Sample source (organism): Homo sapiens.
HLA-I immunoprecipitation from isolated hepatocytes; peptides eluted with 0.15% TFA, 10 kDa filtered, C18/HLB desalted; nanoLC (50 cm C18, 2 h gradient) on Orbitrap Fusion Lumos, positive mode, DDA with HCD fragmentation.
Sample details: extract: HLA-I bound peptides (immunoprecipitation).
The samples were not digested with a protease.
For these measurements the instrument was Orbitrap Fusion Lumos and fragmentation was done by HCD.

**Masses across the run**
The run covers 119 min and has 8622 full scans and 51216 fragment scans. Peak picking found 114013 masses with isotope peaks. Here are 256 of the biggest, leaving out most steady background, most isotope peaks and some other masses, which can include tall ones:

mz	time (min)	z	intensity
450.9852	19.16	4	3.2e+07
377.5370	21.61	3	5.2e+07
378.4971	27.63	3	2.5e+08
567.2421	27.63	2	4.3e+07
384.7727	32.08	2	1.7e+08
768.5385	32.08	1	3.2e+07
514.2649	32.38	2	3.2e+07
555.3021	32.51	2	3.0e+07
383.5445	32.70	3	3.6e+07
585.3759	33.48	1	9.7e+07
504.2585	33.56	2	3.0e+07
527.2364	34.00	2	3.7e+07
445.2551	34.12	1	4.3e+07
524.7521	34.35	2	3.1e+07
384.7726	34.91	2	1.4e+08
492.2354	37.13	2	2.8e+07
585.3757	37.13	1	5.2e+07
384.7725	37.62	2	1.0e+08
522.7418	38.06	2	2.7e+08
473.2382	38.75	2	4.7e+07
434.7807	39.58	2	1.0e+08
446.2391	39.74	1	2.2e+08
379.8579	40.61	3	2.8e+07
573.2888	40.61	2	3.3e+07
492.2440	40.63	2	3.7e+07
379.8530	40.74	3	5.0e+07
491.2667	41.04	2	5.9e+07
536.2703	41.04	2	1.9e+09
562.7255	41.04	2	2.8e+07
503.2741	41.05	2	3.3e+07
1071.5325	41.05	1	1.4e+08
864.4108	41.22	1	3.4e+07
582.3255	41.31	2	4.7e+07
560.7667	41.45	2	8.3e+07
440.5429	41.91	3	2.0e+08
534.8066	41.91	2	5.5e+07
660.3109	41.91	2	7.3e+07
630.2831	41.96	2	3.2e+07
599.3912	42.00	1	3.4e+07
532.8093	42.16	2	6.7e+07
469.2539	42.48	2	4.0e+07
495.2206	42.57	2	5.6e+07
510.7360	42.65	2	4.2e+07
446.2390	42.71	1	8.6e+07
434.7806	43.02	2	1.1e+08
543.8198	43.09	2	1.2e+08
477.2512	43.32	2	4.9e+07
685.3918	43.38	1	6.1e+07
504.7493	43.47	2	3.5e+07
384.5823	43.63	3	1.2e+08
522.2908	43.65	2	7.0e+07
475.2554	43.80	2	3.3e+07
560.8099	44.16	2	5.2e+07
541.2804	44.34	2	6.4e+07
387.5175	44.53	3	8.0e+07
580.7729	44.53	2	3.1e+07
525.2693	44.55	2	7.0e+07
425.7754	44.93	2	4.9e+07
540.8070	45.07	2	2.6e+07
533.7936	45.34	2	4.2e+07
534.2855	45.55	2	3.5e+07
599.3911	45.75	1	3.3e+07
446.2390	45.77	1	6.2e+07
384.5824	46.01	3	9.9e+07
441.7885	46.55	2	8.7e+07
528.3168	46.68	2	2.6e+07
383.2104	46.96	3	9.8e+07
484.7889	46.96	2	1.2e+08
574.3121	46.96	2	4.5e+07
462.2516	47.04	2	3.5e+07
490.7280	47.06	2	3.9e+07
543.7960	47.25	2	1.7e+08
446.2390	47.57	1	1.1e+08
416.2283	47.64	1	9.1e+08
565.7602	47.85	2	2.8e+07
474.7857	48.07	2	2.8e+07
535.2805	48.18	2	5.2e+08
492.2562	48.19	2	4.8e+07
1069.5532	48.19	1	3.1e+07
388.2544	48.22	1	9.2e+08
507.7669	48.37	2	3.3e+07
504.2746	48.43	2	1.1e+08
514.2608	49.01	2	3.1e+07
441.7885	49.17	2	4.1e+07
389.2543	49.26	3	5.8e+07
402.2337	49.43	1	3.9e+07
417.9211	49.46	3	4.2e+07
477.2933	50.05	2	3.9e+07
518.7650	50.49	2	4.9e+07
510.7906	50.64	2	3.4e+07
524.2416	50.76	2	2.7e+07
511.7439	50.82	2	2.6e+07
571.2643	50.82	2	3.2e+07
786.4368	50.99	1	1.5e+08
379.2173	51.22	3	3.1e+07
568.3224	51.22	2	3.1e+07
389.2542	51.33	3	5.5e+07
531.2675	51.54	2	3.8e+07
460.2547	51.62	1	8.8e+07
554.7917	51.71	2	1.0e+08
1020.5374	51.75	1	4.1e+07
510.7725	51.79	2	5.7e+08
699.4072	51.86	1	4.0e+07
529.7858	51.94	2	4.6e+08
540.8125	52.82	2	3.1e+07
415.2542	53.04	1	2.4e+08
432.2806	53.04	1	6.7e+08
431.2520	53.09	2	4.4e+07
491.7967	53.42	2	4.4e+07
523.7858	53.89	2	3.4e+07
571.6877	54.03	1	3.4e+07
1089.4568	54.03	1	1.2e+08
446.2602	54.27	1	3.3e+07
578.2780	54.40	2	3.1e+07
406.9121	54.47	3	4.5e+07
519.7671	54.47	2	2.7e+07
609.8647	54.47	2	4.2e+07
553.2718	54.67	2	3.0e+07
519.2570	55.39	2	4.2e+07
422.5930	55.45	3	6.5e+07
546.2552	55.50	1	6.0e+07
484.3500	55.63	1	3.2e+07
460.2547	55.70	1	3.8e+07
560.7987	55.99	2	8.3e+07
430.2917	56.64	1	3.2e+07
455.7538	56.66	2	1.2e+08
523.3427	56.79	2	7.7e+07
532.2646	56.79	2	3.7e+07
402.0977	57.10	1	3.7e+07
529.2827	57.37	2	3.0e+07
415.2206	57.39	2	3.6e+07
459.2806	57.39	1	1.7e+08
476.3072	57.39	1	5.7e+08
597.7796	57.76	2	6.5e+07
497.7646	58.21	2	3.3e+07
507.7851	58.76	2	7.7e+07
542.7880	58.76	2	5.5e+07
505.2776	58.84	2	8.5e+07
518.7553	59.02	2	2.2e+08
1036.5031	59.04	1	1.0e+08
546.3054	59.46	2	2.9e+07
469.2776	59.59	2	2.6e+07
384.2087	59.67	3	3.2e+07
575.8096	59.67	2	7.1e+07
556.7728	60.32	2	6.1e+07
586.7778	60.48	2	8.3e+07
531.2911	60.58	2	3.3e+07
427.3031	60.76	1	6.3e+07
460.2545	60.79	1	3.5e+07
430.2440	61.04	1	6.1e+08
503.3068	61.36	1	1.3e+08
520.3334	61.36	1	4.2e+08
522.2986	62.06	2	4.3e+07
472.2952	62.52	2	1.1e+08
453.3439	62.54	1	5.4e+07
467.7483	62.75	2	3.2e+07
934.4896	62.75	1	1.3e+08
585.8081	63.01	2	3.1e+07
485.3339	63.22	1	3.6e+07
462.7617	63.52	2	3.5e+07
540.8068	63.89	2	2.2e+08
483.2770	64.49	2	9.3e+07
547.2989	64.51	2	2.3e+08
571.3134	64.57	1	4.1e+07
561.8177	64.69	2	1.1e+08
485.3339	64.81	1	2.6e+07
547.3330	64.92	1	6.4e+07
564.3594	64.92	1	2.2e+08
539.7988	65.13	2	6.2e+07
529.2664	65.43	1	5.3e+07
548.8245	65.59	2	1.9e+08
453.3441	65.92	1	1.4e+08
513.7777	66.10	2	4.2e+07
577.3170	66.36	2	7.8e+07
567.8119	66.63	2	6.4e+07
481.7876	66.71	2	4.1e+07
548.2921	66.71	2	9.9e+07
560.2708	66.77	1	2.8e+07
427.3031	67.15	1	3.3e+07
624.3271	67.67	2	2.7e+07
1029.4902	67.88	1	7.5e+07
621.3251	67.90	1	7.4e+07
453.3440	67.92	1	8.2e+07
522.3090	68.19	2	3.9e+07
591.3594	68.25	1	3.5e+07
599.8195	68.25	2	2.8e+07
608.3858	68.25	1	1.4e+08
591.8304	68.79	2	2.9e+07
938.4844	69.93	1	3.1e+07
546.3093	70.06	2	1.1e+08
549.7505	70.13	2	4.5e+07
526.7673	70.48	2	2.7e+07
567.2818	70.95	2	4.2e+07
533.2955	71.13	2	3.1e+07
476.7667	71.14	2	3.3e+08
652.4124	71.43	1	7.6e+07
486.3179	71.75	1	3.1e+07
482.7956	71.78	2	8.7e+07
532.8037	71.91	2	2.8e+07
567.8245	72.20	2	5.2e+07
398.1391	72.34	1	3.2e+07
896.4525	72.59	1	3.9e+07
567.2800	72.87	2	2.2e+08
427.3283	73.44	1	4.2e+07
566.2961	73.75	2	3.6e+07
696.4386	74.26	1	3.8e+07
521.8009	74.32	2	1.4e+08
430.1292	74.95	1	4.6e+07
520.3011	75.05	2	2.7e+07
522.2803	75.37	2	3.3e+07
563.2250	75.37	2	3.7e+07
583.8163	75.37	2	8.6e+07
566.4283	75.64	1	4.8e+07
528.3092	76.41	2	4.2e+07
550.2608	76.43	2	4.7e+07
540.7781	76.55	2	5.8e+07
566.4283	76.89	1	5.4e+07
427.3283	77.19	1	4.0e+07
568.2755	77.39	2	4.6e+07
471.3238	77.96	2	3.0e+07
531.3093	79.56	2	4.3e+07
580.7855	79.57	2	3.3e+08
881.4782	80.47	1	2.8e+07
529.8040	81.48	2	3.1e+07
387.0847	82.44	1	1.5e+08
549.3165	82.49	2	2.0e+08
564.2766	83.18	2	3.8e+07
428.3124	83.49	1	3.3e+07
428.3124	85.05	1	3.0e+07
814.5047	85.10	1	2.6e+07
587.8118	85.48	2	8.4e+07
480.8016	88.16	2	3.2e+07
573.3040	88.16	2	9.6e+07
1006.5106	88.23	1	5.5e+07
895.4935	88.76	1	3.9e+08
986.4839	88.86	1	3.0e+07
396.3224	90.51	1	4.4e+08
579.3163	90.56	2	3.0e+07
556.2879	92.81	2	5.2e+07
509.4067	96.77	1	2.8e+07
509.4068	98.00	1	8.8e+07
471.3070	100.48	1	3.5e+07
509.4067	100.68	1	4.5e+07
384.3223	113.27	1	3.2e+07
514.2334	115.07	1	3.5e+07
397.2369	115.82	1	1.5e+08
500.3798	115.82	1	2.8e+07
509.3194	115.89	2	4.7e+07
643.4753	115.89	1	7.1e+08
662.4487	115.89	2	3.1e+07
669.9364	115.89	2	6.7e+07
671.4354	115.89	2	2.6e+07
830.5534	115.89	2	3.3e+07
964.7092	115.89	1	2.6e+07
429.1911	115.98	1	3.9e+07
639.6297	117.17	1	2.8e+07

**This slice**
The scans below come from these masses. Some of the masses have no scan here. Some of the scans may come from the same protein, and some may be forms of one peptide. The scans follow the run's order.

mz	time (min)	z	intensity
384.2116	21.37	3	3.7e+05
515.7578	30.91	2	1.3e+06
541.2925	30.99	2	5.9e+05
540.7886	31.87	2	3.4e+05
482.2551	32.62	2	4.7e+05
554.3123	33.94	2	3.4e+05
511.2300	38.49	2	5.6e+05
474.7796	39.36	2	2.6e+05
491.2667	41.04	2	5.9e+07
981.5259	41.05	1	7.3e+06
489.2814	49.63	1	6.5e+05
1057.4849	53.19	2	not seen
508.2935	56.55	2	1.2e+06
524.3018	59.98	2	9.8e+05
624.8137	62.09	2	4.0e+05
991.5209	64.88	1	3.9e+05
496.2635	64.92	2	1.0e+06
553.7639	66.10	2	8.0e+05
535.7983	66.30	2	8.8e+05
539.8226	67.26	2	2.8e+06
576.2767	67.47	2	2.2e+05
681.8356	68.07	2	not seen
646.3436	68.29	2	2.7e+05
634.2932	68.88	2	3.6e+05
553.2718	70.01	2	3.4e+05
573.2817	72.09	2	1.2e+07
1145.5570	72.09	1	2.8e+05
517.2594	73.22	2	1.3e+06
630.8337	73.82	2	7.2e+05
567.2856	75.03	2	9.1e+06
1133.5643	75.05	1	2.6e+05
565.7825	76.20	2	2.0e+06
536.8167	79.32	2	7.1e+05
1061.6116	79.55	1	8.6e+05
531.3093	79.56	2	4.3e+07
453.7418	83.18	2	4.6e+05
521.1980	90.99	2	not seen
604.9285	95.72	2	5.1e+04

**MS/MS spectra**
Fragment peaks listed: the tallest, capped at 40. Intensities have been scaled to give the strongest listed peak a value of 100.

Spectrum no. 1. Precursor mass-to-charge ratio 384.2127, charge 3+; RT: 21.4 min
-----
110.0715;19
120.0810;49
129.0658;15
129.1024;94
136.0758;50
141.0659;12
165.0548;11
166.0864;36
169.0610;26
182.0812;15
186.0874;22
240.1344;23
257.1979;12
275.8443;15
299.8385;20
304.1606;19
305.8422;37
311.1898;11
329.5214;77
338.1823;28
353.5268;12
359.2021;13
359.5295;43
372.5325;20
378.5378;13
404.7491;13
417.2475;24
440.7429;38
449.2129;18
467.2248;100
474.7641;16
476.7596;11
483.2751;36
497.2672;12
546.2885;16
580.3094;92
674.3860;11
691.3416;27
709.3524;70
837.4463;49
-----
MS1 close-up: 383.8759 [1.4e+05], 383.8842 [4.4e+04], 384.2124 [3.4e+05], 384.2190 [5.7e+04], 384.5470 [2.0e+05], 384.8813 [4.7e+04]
Shortlist:
#1 GQKKELERY	99%
Assigned peaks:
136.0758  imm(Y)
169.0610  b2-NH3
182.0812  y1
186.0874  b2
257.1979  int(KK)
338.1823  y2
378.5378  parent-NH3+++
449.2129  y3-H2O
467.2248  y3
474.7641  y7-NH3++
476.7596  b8-NH3++
483.2751  y7++
580.3094  y4
691.3416  y5-H2O
709.3524  y5
837.4463  y6

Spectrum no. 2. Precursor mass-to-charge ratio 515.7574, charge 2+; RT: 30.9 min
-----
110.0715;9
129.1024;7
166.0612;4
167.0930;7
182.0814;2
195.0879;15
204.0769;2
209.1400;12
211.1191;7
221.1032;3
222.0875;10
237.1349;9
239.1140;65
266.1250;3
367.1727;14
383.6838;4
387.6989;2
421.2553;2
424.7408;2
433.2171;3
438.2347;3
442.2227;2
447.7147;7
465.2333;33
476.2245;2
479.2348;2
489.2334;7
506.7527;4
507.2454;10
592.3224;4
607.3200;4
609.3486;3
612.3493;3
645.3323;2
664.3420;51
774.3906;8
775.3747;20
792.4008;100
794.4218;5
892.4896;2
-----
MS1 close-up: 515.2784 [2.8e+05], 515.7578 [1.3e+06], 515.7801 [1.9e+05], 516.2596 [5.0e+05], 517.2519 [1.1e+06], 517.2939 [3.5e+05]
Shortlist:
#1 THQGGERVF	99%
Assigned peaks:
110.0715  imm(H)
211.1191  a2
221.1032  b2-H2O
239.1140  b2
266.1250  int(HQ)
367.1727  b3
383.6838  b7++
387.6989  y7-H2O++
421.2553  y3
433.2171  b8++
465.2333  y8++
506.7527  parent-H2O++
507.2454  parent-NH3++
607.3200  y5
664.3420  y6
774.3906  y7-H2O
775.3747  y7-NH3
792.4008  y7

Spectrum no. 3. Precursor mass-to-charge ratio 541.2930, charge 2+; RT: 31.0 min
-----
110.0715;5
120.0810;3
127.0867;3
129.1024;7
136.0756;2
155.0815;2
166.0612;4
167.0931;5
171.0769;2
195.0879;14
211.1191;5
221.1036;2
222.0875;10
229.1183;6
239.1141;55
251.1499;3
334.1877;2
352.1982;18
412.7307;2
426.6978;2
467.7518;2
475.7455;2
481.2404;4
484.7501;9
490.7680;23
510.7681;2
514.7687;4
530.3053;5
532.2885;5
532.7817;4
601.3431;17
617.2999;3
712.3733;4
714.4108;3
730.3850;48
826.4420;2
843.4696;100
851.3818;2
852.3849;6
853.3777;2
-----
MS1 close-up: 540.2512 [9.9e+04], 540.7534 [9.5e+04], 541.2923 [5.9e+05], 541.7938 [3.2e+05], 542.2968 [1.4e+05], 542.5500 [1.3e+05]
Shortlist:
#1 THLEAQNRI	99%
Assigned peaks:
110.0715  imm(H)
211.1191  a2
221.1036  b2-H2O
239.1141  b2
251.1499  int(HL)
334.1877  b3-H2O
352.1982  b3
475.7455  b8++
481.2404  b4
490.7680  y8++
530.3053  y4
532.2885  parent-H2O++
532.7817  parent-NH3++
601.3431  y5
712.3733  y6-H2O
730.3850  y6
826.4420  y7-NH3
843.4696  y7

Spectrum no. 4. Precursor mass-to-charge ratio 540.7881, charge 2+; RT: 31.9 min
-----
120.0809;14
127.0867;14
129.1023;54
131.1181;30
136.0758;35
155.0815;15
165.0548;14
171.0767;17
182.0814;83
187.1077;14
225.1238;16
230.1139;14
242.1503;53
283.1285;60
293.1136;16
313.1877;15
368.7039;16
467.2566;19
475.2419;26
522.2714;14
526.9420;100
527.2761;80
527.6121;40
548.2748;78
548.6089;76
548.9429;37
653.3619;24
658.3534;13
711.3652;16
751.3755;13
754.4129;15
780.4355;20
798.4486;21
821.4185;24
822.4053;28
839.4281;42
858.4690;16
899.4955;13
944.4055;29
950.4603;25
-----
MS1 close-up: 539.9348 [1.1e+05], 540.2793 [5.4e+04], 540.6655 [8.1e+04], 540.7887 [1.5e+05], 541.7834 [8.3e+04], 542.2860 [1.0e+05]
Shortlist:
#1 IQQNKSVTY	99%
Assigned peaks:
136.0758  imm(Y)
182.0814  y1
225.1238  b2-NH3
242.1503  b2
283.1285  y2
475.2419  y8-H2O++
711.3652  y6
780.4355  b7-H2O
798.4486  b7
821.4185  y7-H2O
822.4053  y7-NH3
839.4281  y7
899.4955  b8
950.4603  y8-NH3

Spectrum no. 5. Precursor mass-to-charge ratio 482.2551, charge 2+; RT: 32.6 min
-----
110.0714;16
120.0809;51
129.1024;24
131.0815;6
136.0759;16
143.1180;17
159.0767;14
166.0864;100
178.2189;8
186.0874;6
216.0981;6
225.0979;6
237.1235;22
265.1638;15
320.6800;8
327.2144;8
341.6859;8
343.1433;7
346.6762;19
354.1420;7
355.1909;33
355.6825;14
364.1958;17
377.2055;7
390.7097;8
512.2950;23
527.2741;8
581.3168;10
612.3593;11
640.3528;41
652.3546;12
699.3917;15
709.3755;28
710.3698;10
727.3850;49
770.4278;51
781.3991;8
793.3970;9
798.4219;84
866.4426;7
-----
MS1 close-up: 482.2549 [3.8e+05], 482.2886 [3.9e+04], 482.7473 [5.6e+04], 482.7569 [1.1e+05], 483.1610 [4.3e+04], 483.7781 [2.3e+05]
Shortlist:
#1 AVRGQQSAF	99%
Assigned peaks:
120.0809  imm(F)
131.0815  int(SA-CO)
143.1180  a2
159.0767  int(SA)
166.0864  y1
186.0874  int(GQ)
216.0981  int(QS)
237.1235  y2
320.6800  b6++
327.2144  b3
355.1909  b7-H2O++
355.6825  b7-NH3++
364.1958  b7++
390.7097  b8-H2O++
512.2950  b5
612.3593  a6
640.3528  b6
699.3917  a7
709.3755  b7-H2O
727.3850  b7
770.4278  a8
781.3991  b8-NH3
793.3970  y7
798.4219  b8

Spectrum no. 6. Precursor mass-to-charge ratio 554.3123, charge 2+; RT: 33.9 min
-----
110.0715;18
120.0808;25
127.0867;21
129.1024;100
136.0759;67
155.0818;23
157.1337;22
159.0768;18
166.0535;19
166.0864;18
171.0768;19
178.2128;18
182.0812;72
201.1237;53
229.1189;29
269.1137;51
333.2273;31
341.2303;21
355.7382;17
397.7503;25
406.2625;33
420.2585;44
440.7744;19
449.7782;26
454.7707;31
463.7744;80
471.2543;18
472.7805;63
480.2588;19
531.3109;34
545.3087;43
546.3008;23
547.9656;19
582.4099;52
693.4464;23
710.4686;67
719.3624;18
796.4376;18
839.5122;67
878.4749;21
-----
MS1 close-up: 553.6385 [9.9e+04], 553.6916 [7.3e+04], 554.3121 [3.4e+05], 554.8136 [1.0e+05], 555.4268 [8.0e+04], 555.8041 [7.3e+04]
Shortlist:
#1 ALRKIQESY	99%
Assigned peaks:
136.0759  imm(Y)
157.1337  a2
182.0812  y1
269.1137  y2
341.2303  b3
355.7382  b6++
420.2585  b7++
454.7707  b8-H2O++
463.7744  b8++
545.3087  parent-H2O++
582.4099  b5
693.4464  b6-NH3
710.4686  b6
839.5122  b7

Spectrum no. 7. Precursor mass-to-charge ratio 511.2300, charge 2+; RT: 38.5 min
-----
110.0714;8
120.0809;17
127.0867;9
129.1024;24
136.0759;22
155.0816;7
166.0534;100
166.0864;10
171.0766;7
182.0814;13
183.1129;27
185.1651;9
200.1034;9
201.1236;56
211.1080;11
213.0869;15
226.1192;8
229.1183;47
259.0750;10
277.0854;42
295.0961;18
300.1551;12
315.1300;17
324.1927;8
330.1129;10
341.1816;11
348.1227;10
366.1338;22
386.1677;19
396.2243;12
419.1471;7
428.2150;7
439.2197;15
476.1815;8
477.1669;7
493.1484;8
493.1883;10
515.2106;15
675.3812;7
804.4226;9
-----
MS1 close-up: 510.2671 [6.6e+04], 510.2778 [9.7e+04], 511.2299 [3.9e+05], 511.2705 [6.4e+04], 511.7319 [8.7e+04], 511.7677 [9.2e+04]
Shortlist:
#1 EVIDAQAEM[Oxidation]	99%
Assigned peaks:
166.0534  y1
200.1034  int(AQ)
201.1236  a2
211.1080  b2-H2O
229.1183  b2
277.0854  y2-H2O
295.0961  y2
300.1551  int(IDA)
315.1300  int(DAQ)
324.1927  b3-H2O
348.1227  y3-H2O
366.1338  y3
386.1677  int(DAQA)
428.2150  int(IDAQ)
439.2197  b4-H2O
476.1815  y4-H2O
477.1669  y4-NH3

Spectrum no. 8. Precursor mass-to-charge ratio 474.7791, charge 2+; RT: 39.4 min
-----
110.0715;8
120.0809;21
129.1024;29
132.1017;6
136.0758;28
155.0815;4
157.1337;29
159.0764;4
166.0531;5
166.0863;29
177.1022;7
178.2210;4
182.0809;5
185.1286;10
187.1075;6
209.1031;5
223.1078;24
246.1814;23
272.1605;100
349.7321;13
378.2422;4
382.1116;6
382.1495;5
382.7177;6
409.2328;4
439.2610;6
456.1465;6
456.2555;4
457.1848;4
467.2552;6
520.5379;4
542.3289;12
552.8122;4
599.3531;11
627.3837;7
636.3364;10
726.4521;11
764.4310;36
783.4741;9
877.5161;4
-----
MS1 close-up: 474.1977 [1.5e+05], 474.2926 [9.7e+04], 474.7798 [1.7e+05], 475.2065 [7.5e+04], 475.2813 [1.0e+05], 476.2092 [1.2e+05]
Shortlist:
#1 ALKKADVGF	99%
Assigned peaks:
120.0809  imm(F)
157.1337  a2
166.0863  y1
185.1286  b2
223.1078  y2
382.7177  y7++
439.2610  y8++
627.3837  b6
636.3364  y6
726.4521  b7
764.4310  y7
783.4741  b8
877.5161  y8

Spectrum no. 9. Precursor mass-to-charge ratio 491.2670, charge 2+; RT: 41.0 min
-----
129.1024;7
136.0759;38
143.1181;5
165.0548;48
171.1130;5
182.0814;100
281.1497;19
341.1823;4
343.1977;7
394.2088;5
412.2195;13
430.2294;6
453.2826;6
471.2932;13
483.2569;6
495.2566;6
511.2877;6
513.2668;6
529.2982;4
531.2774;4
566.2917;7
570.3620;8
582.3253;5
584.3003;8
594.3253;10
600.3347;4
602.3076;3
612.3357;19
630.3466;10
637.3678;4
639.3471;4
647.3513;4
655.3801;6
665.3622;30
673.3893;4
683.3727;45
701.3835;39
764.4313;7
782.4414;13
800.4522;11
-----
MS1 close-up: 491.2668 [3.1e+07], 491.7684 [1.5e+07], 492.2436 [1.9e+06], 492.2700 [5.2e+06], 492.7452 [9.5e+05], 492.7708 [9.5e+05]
Shortlist:
#1 VATGLSTAVY	95%
Assigned peaks:
136.0759  imm(Y)
143.1181  a2
171.1130  b2
182.0814  y1
281.1497  y2
343.1977  int(ATGL)
511.2877  b6-H2O
529.2982  b6
612.3357  b7-H2O
630.3466  b7
673.3893  a8
683.3727  b8-H2O
701.3835  b8
782.4414  b9-H2O
800.4522  b9

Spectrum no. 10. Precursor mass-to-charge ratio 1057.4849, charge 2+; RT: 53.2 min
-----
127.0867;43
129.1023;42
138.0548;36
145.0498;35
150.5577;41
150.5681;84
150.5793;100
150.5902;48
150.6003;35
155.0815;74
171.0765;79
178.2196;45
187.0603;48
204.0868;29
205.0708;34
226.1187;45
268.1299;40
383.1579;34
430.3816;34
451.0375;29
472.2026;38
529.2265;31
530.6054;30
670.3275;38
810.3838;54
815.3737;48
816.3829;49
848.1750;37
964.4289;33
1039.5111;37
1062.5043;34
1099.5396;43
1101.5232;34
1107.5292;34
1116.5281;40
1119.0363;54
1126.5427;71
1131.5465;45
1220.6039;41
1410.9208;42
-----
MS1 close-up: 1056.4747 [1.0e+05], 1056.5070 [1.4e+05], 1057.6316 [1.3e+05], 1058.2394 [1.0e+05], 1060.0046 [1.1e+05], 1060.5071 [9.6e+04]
Shortlist: no reliable match

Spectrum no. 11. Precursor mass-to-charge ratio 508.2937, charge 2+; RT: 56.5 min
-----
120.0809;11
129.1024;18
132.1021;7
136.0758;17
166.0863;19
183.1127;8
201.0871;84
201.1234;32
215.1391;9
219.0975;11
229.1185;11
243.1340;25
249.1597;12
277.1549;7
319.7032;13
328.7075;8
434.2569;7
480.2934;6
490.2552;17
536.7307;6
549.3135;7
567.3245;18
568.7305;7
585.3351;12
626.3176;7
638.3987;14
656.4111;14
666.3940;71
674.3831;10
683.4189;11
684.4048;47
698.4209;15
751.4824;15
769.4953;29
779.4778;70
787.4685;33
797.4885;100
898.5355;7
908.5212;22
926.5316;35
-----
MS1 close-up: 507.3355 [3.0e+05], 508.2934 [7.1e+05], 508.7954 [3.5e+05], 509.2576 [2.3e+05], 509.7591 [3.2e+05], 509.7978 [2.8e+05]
Shortlist:
#1 EVIRSVLEA	99%
Assigned peaks:
201.0871  y2-H2O
201.1234  a2
215.1391  int(LE-CO)
219.0975  y2
229.1185  b2
243.1340  int(LE)
480.2934  b4-H2O
567.3245  b5-H2O
585.3351  b5
656.4111  a6
666.3940  b6-H2O
674.3831  y6
684.4048  b6
769.4953  a7
779.4778  b7-H2O
787.4685  y7
797.4885  b7
898.5355  a8
908.5212  b8-H2O
926.5316  b8

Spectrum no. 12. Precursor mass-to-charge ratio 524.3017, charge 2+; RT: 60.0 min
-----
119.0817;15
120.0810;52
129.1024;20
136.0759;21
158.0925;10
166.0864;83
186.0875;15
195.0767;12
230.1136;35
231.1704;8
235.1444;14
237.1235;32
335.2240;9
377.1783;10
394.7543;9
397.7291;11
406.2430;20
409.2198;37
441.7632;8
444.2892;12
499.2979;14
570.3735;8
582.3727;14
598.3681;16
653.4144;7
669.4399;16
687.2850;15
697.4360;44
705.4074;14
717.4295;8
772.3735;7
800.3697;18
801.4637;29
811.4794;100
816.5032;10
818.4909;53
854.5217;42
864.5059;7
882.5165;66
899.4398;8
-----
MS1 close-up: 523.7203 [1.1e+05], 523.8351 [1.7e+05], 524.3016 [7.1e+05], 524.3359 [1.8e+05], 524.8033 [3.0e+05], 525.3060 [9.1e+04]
Shortlist:
#1 TQIRVVNAF	99%
Assigned peaks:
120.0810  imm(F)
158.0925  int(NA-CO)
166.0864  y1
186.0875  int(NA)
230.1136  b2
237.1235  y2
397.7291  b7-NH3++
406.2430  b7++
441.7632  b8++
499.2979  b4
570.3735  a5
598.3681  b5
669.4399  a6
697.4360  b6
705.4074  y6
801.4637  y7-NH3
811.4794  b7
818.4909  y7
854.5217  a8
864.5059  b8-H2O
882.5165  b8

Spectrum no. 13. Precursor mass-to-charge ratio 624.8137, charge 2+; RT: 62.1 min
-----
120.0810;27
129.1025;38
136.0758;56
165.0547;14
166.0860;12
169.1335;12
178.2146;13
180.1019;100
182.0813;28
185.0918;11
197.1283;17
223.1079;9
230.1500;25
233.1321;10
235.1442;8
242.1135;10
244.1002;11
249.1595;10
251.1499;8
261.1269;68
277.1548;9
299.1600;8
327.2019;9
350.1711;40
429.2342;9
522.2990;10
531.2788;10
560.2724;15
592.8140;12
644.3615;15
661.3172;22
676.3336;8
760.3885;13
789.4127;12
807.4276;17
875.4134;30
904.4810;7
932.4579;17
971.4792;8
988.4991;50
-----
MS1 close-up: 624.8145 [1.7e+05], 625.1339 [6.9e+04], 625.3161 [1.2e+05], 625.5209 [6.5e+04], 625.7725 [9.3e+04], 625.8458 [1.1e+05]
Shortlist:
#1 LM[Oxidation]IDVTKSYY	99%
Assigned peaks:
136.0758  imm(Y)
182.0813  y1
197.1283  b2-CH4SO
233.1321  a2
261.1269  b2
429.2342  int(IDVT)
560.2724  y4
592.8140  parent-CH4SO++
661.3172  y5
760.3885  y6
875.4134  y7
904.4810  b8
971.4792  y8-NH3
988.4991  y8

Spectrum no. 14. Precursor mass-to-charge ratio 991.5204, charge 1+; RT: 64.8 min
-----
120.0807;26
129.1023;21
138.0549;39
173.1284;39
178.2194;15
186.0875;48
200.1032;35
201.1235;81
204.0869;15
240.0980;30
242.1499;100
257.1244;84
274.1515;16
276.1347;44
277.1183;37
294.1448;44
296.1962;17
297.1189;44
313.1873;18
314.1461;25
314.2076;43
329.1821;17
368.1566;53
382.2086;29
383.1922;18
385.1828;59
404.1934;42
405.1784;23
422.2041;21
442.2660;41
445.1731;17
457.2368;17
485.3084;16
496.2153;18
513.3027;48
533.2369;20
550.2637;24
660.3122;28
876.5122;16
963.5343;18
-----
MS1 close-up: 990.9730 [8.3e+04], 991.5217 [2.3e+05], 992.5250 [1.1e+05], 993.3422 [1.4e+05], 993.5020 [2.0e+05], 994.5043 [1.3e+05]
Shortlist:
#1 SLIQAGQQF	99%
Assigned peaks:
120.0807  imm(F)
173.1284  a2
201.1235  b2
257.1244  int(QAG)
276.1347  y2-H2O
294.1448  y2
313.1873  int(IQA)
314.1461  int(GQQ)
314.2076  b3
385.1828  int(QAGQ)
404.1934  y3-H2O
422.2041  y3
442.2660  b4
485.3084  a5
513.3027  b5
533.2369  y5-NH3
550.2637  y5

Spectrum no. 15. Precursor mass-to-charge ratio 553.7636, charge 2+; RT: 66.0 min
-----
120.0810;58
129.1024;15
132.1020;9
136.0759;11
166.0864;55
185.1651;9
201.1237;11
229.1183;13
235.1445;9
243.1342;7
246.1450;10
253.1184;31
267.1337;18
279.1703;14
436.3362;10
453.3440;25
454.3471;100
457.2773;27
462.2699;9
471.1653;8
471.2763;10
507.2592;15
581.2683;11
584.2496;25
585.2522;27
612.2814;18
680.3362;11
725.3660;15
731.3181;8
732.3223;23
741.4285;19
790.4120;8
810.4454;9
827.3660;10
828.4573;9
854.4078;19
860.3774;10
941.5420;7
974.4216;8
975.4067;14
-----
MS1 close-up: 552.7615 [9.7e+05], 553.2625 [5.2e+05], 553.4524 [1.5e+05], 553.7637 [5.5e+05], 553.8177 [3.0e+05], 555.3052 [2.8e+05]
Shortlist:
#1 VHM[Oxidation]LDIESF	99%
Assigned peaks:
120.0810  imm(F)
166.0864  y1
253.1184  y2
612.2814  b5
725.3660  b6
790.4120  b7-CH4SO
854.4078  b7

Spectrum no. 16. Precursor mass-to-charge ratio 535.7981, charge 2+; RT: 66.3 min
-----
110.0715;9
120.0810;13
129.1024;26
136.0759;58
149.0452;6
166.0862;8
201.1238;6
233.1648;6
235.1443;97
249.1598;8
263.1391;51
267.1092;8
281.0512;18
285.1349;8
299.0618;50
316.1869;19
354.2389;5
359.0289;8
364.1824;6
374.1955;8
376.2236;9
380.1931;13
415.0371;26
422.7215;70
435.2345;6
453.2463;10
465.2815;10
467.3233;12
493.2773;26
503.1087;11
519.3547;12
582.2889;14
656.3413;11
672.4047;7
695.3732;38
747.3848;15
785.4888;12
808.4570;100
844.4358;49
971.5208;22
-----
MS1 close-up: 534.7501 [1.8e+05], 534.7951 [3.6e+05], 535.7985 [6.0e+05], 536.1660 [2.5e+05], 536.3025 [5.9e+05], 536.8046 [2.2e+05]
Shortlist:
#1 VYLIEHPSL	99%
Assigned peaks:
110.0715  imm(H)
136.0759  imm(Y)
201.1238  y2-H2O
235.1443  a2
263.1391  b2
267.1092  int(EH)
316.1869  y3
376.2236  b3
380.1931  int(IEH)
435.2345  y4-H2O
453.2463  y4
493.2773  int(LIEH)
582.2889  y5
695.3732  y6
808.4570  y7
971.5208  y8

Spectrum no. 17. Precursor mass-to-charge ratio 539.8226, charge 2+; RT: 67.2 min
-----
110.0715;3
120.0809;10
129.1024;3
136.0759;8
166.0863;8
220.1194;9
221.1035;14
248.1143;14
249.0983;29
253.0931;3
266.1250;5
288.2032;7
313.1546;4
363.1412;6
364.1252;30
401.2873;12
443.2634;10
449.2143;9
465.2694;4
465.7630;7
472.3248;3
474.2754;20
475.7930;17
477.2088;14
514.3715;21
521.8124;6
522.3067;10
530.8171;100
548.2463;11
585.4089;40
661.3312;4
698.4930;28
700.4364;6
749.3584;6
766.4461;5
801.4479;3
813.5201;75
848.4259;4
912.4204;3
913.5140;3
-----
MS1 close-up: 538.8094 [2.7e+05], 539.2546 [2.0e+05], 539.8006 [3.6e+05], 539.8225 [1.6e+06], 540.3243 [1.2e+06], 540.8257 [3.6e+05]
Shortlist:
#1 QHDLALLRL	99%
Assigned peaks:
110.0715  imm(H)
248.1143  b2-H2O
249.0983  b2-NH3
253.0931  int(HD)
266.1250  b2
288.2032  y2
363.1412  b3-H2O
364.1252  b3-NH3
401.2873  y3
465.2694  b8-H2O++
465.7630  b8-NH3++
474.2754  b8++
475.7930  y8++
477.2088  b4-NH3
514.3715  y4
530.8171  parent-H2O++
548.2463  b5-NH3
585.4089  y5
661.3312  b6-NH3
698.4930  y6
813.5201  y7

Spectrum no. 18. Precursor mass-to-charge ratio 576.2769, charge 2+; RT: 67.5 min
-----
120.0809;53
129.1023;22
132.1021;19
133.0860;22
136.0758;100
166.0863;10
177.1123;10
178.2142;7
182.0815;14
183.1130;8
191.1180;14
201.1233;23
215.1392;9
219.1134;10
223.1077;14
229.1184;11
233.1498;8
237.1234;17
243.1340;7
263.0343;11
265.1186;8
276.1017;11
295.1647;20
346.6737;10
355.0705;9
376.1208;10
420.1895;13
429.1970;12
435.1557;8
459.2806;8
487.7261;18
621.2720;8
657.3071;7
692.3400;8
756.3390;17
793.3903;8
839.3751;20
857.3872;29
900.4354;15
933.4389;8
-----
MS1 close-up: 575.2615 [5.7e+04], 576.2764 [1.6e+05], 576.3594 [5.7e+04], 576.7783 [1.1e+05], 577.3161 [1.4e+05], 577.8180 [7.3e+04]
Shortlist:
#1 FAKDFM[Oxidation]TYL	99%
Assigned peaks:
120.0809  imm(F)
132.1021  y1
136.0758  imm(Y)
191.1180  a2
219.1134  b2
223.1077  b4-NH3++
237.1234  int(TY-CO)
265.1186  int(TY)
295.1647  y2
420.1895  b7-H2O++
429.1970  b7++
692.3400  b6-CH4SO
756.3390  b6
793.3903  b7-CH4SO
839.3751  b7-H2O
857.3872  b7
933.4389  y7

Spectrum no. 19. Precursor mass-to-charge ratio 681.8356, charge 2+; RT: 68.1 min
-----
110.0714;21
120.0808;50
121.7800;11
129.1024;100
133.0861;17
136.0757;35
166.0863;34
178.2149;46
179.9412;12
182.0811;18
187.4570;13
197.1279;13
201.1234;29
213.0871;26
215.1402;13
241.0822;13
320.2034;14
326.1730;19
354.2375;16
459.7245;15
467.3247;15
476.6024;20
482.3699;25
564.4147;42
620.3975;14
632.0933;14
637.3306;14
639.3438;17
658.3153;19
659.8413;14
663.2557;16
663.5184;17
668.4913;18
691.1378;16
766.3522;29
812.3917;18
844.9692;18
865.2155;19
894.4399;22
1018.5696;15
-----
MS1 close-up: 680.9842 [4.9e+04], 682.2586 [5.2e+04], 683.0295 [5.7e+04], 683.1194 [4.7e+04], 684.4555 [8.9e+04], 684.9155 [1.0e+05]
Shortlist: not identified

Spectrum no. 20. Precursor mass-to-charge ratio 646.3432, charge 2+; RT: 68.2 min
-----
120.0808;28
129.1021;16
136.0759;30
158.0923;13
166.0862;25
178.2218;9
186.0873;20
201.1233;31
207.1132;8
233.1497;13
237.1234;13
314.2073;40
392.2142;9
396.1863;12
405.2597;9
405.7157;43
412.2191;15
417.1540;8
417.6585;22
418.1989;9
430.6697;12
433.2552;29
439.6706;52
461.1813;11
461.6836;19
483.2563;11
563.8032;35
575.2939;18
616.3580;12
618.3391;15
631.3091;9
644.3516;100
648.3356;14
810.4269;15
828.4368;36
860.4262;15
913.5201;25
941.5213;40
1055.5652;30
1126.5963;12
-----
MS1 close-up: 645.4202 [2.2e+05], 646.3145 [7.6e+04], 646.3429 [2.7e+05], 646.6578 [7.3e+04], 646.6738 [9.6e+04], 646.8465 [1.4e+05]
Shortlist:
#1 RYLPNPSLNAF	99%
Assigned peaks:
120.0808  imm(F)
136.0759  imm(Y)
158.0923  int(NA-CO)
166.0862  y1
186.0873  int(NA)
201.1233  int(SL)
237.1234  y2
396.1863  int(PNPS)
405.2597  a3
405.7157  b7-H2O++
412.2191  int(NPSL)
433.2552  b3
483.2563  int(PSLNA)
563.8032  b10++
616.3580  a5
631.3091  y6-NH3
644.3516  b5
648.3356  y6
810.4269  b7-H2O
828.4368  b7
913.5201  a8
941.5213  b8
1055.5652  b9
1126.5963  b10

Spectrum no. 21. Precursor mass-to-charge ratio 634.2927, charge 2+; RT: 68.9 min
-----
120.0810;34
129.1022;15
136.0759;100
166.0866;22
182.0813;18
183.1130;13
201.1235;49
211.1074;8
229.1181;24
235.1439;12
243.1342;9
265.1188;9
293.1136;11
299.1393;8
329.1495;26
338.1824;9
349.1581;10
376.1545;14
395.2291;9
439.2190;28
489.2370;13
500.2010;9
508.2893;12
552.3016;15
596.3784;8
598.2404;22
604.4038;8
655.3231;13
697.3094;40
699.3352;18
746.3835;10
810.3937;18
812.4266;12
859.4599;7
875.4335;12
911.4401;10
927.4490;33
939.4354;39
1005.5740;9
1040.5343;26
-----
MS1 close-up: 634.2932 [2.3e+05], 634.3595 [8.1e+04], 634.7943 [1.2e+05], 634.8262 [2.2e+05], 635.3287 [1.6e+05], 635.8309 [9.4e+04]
Shortlist:
#1 M[Oxidation]HNAQVLEYF	99%
Assigned peaks:
120.0810  imm(F)
136.0759  imm(Y)
166.0866  y1
243.1342  int(LE)
265.1188  int(EY-CO)
293.1136  int(EY)
329.1495  y2
349.1581  b6++
598.2404  b5
697.3094  b6
810.3937  b7
875.4335  b8-CH4SO
911.4401  a8
939.4354  b8
Probable co-eluting peptide: EVIDLM[Oxidation]IKEY, 2+, precursor 634.83. Ions: y1 182.0813, b2 229.1181, y3 439.2190, y4 552.3016, y5 699.3352, y6 812.4266, y7 927.4490, y8 1040.5343

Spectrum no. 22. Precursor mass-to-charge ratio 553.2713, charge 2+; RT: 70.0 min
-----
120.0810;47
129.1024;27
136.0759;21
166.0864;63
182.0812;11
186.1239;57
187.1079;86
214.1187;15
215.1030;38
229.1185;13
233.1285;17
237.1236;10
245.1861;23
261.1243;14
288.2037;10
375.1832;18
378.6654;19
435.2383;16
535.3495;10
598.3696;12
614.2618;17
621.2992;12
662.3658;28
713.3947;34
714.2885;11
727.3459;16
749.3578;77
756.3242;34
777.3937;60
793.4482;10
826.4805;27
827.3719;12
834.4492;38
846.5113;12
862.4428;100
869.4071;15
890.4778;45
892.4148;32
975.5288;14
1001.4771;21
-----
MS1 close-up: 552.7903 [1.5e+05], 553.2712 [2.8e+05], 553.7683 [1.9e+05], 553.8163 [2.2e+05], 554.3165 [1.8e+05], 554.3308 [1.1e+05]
Shortlist:
#1 NVM[Oxidation]DTHLLF	99%
Assigned peaks:
120.0810  imm(F)
166.0864  y1
186.1239  a2
214.1187  b2
714.2885  b6
827.3719  b7
Probable co-eluting peptide: DVIDNIM[Oxidation]RL, 2+, precursor 552.79. Ions: b2 215.1030, y2 288.2037, y3 435.2383, y5 662.3658, y6 777.3937, y7 890.4778

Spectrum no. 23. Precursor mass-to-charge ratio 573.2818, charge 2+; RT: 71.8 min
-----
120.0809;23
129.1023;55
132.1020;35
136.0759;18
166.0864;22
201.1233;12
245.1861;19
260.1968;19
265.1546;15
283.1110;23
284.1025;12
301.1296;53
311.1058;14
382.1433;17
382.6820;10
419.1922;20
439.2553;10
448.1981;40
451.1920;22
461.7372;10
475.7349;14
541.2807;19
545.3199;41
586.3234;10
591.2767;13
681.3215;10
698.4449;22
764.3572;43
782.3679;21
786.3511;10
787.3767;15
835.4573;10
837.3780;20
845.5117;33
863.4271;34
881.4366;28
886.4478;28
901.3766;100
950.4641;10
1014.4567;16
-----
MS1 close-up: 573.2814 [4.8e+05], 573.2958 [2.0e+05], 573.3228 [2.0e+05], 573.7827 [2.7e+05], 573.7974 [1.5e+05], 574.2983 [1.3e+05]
Shortlist:
#1 M[Oxidation]YAKEFDLL	99%
Assigned peaks:
120.0809  imm(F)
132.1020  y1
136.0759  imm(Y)
245.1861  y2
283.1110  a2
311.1058  b2
382.1433  b3
451.1920  b7++
541.2807  parent-CH4SO++
786.3511  b6
835.4573  y7
837.3780  b7-CH4SO
901.3766  b7
950.4641  b8-CH4SO
1014.4567  b8

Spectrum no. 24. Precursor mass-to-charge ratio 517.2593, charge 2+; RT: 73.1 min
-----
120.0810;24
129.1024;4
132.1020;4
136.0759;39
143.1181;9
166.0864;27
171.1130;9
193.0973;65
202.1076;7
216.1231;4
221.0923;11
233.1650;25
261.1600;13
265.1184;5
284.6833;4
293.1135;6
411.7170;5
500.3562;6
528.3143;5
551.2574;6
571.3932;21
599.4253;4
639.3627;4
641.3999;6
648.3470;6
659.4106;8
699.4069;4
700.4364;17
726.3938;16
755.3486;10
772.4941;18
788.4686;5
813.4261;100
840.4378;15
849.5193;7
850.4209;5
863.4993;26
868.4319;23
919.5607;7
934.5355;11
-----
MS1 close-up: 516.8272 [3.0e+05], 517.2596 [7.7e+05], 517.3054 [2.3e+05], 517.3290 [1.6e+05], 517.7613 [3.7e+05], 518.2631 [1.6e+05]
Shortlist:
#1 GYSSRFGLF	99%
Assigned peaks:
120.0810  imm(F)
136.0759  imm(Y)
143.1181  int(GL-CO)
166.0864  y1
171.1130  int(GL)
193.0973  a2
221.0923  b2
261.1600  y2-H2O
551.2574  b5
639.3627  y5
726.3938  y6
755.3486  b7
813.4261  y7
840.4378  a8
850.4209  b8-H2O
868.4319  b8

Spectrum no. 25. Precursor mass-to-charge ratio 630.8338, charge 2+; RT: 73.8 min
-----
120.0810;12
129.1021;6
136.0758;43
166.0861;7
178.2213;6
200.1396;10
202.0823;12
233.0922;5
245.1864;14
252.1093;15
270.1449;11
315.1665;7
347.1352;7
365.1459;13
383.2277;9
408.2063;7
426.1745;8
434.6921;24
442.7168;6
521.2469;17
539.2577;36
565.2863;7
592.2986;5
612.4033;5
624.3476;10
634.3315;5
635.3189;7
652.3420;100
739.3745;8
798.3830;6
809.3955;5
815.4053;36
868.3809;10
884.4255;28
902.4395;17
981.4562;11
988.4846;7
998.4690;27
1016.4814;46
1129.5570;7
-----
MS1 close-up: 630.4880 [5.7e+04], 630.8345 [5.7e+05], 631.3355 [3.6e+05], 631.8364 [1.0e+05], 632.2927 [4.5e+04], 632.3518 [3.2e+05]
Shortlist:
#1 NHSSLIYSNLL	99%
Assigned peaks:
136.0758  imm(Y)
202.0823  int(SN)
245.1864  y2
252.1093  b2
315.1665  int(SNL)
347.1352  int(YSN-H2O)
365.1459  int(YSN)
408.2063  b7++
426.1745  b4
442.7168  b8-H2O++
521.2469  b5-H2O
539.2577  b5
565.2863  b10++
592.2986  y5-NH3
624.3476  a6
634.3315  b6-H2O
635.3189  b6-NH3
652.3420  b6
798.3830  b7-NH3
815.4053  b7
884.4255  b8-H2O
902.4395  b8
988.4846  a9
998.4690  b9-H2O
1016.4814  b9
1129.5570  b10

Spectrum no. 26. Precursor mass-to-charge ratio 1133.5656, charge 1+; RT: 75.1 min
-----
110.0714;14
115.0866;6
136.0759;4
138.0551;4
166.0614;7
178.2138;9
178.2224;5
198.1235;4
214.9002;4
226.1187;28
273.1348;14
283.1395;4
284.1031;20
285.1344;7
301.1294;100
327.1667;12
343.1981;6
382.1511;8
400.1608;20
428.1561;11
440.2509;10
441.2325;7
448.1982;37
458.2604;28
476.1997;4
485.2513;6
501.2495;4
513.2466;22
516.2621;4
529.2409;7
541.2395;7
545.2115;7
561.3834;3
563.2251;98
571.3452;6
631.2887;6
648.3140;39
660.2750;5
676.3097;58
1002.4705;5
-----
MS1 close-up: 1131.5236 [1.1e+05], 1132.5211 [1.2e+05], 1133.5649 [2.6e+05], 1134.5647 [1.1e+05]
Shortlist:
#1 YHFDLPQTL	99%
Assigned peaks:
110.0714  imm(H)
136.0759  imm(Y)
198.1235  int(PQ-CO)
226.1187  int(PQ)
273.1348  a2
285.1344  int(HF)
301.1294  b2
327.1667  int(PQT)
343.1981  y3-H2O
400.1608  int(HFD)
440.2509  y4-H2O
441.2325  y4-NH3
448.1982  b3
458.2604  y4
513.2466  int(HFDL)
545.2115  b4-H2O
563.2251  b4
571.3452  y5
648.3140  a5
676.3097  b5
1002.4705  b8

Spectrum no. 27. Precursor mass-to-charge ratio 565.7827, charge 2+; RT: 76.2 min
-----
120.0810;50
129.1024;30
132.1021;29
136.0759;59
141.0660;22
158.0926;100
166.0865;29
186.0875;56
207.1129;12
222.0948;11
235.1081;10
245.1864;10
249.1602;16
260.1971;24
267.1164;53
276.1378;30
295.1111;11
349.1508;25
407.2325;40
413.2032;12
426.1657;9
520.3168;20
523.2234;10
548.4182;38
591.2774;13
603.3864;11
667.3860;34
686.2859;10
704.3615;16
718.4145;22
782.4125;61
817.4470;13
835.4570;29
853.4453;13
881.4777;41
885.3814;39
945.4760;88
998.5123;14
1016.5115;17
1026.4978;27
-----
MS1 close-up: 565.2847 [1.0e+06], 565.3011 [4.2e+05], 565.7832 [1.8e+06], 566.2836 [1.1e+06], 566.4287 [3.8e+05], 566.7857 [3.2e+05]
Shortlist:
#1 NAYDFIM[Oxidation]KL	99%
Assigned peaks:
120.0810  imm(F)
132.1021  y1
136.0759  imm(Y)
158.0926  a2
186.0875  b2
207.1129  int(AY-CO)
235.1081  int(AY)
260.1971  y2
276.1378  int(M[Oxidation]K)
349.1508  b3
407.2325  y3
426.1657  int(YDF)
520.3168  y4
523.2234  int(DFIM[Oxidation])
603.3864  y5-CH4SO
667.3860  y5
718.4145  y6-CH4SO
782.4125  y6
881.4777  y7-CH4SO
945.4760  y7
1016.5115  y8

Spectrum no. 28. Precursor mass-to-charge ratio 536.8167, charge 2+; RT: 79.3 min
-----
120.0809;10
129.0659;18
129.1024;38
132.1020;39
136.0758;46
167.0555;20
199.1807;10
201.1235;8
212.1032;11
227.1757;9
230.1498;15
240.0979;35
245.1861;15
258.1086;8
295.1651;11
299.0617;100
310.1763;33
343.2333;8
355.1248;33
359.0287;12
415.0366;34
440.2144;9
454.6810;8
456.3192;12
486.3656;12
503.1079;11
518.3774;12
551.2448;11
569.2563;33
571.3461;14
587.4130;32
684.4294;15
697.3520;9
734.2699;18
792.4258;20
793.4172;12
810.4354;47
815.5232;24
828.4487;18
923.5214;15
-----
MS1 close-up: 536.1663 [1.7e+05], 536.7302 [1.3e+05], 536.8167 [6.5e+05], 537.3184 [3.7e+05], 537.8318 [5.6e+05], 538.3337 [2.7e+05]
Shortlist:
#1 EQDLTKLLL	99%
Assigned peaks:
132.1020  y1
227.1757  y2-H2O
240.0979  b2-H2O
245.1861  y2
258.1086  b2
343.2333  int(LTK)
355.1248  b3-H2O
456.3192  int(LTKL)
486.3656  y4
569.2563  b5-H2O
587.4130  y5
697.3520  b6-H2O
810.4354  b7-H2O
815.5232  y7
828.4487  b7
923.5214  b8-H2O

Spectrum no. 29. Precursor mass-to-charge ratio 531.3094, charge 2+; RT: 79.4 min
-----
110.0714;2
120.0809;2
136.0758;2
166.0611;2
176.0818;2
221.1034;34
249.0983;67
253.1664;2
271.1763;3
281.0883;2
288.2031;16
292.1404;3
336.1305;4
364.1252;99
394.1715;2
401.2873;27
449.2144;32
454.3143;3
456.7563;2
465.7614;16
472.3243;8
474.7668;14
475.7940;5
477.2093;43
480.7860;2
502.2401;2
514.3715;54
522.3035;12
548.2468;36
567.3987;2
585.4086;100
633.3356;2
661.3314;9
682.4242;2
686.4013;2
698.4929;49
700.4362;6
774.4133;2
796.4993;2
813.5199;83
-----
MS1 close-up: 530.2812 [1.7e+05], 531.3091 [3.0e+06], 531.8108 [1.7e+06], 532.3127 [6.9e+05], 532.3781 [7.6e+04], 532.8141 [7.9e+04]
Relative to scan 17, this peptide measures about 17.03 Da lighter. The peaks in common include scan 17's y2, y3, y4, y5, y6, y7 and y8++. Moved by the same mass, divided by the ion's charge: that scan's b2 to 249.0983, b8++ to 465.7614.
Shortlist:
#1 [Gln->pyro-Glu]-QHDLALLRL	99%
Assigned peaks:
110.0714  imm(H)
221.1034  a2
249.0983  b2
271.1763  y2-NH3
288.2031  y2
336.1305  a3
364.1252  b3
401.2873  y3
449.2144  a4
454.3143  int(ALLR)
456.7563  b8-H2O++
465.7614  b8++
475.7940  y8++
477.2093  b4
514.3715  y4
522.3035  parent-H2O++
548.2468  b5
585.4086  y5
633.3356  a6
661.3314  b6
698.4929  y6
774.4133  b7
796.4993  y7-NH3
813.5199  y7

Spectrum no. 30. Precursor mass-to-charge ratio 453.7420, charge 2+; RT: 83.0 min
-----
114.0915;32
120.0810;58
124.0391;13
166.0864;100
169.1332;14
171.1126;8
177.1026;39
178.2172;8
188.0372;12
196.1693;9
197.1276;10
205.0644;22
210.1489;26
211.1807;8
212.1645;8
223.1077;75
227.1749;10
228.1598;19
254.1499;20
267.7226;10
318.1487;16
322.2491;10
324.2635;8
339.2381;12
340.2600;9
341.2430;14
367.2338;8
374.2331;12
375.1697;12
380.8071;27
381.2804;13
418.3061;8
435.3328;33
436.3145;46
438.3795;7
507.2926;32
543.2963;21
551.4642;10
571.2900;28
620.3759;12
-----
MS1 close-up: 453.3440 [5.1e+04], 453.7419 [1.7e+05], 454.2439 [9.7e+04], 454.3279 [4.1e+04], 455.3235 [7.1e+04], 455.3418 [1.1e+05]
Shortlist:
#1 GM[Oxidation]IGPVIGF	99%
Assigned peaks:
120.0810  imm(F)
166.0864  y1
205.0644  b2
223.1077  y2
254.1499  b3-CH4SO
318.1487  b3
367.2338  int(IGPV)
375.1697  b4
507.2926  b6-CH4SO
543.2963  a6
571.2900  b6
620.3759  b7-CH4SO

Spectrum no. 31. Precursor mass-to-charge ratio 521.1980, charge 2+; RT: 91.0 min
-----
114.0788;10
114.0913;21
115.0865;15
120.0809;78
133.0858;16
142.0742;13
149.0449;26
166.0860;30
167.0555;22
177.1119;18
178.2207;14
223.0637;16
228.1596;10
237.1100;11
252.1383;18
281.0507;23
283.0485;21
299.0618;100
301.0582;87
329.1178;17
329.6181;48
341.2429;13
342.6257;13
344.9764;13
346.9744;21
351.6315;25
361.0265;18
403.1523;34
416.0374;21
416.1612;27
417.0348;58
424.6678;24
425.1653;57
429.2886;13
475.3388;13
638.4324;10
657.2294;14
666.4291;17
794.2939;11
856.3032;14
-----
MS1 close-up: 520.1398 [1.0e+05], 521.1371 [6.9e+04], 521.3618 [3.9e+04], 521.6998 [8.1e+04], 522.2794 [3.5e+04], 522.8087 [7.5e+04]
Shortlist: not identified

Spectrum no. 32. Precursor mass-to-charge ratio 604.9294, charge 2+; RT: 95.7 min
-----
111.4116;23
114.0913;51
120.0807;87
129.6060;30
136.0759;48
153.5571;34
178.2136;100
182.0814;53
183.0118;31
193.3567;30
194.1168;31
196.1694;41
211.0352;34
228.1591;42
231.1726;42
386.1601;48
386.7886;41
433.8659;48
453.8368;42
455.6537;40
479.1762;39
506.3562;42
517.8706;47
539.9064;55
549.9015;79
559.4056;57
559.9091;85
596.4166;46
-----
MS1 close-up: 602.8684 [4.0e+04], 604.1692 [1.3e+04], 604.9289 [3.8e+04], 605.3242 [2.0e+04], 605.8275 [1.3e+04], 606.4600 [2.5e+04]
Shortlist: unknown

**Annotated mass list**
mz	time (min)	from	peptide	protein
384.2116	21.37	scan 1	GQKKELERY	ABCB1
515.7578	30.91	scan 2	THQGGERVF	GBA3
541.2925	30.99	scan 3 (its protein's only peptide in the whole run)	THLEAQNRI	PDLIM1 (or a close relative) (rests on one peptide)
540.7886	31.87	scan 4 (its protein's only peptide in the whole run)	IQQNKSVTY	ZCCHC8 (rests on one peptide)
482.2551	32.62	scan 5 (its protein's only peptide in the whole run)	AVRGQQSAF	RNF34 (rests on one peptide)
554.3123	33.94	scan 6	ALRKIQESY	ATP2B1
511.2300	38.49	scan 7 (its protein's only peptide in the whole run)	EVIDAQAEM[Oxidation]	BTBD6 (rests on one peptide)
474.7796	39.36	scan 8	ALKKADVGF	ATP2B1 (or a close relative)
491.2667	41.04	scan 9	VATGLSTAVY	PHRF1
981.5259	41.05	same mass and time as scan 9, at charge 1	VATGLSTAVY	PHRF1
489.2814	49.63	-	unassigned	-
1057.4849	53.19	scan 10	unassigned	-
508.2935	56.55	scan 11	EVIRSVLEA	TOLLIP
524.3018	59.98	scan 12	TQIRVVNAF	ATP2B1
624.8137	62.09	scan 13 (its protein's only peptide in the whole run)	LM[Oxidation]IDVTKSYY	DCTN5 (rests on one peptide)
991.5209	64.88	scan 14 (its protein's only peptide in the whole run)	SLIQAGQQF	SGTA (or a close relative) (rests on one peptide)
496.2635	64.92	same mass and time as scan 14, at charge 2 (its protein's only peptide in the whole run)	SLIQAGQQF	SGTA (or a close relative) (rests on one peptide)
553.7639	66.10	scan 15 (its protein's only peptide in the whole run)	VHM[Oxidation]LDIESF	RUVBL2 (rests on one peptide)
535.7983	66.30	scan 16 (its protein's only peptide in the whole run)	VYLIEHPSL	ASPA (rests on one peptide)
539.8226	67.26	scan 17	QHDLALLRL	F12
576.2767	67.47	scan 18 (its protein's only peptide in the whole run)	FAKDFM[Oxidation]TYL	ANAPC1 (rests on one peptide)
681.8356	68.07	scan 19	unassigned	-
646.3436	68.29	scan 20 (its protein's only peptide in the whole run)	RYLPNPSLNAF	CYP1A1 (rests on one peptide)
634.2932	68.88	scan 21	M[Oxidation]HNAQVLEYF	FMO5
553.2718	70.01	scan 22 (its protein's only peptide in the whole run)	NVM[Oxidation]DTHLLF	GLYCTK (rests on one peptide)
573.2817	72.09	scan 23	M[Oxidation]YAKEFDLL	FMO5
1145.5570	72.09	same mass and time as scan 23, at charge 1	M[Oxidation]YAKEFDLL	FMO5
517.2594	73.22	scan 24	GYSSRFGLF	GBA3
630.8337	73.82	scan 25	NHSSLIYSNLL	TRAPPC3
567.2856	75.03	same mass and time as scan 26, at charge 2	YHFDLPQTL	GBA3
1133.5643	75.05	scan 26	YHFDLPQTL	GBA3
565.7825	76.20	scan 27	NAYDFIM[Oxidation]KL	ABCB1
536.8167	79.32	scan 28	EQDLTKLLL	STAT6
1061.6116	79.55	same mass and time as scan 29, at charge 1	[Gln->pyro-Glu]-QHDLALLRL	F12
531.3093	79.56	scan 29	[Gln->pyro-Glu]-QHDLALLRL	F12
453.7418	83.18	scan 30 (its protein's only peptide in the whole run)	GM[Oxidation]IGPVIGF	SLCO1B3 (rests on one peptide)
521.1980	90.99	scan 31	unassigned	-
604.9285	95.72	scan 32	unassigned	-

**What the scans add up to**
- Scans 1 and 27: 2 peptides of ATP-dependent translocase ABCB1 (ABCB1, P08183). These scans cover residues 269-277 and 508-516 of its 1280 residues.
- Scans 2, 24 and 26: 3 peptides of Cytosolic beta-glucosidase (GBA3, Q9H227). These scans cover residues 36-44, 119-127 and 428-436 of its 469 residues.
- Scans 6, 8 and 12: 3 peptides of Plasma membrane calcium-transporting ATPase 1 (ATP2B1, P20020). These scans cover residues 45-53, 804-812 and 1116-1124 of its 1220 residues. 1 of the peptides could also come from a close relative.
- Scans 21 and 23: 2 peptides of Flavin-containing monooxygenase 5 (FMO5, P49326). These scans cover residues 83-92 and 94-102 of its 533 residues.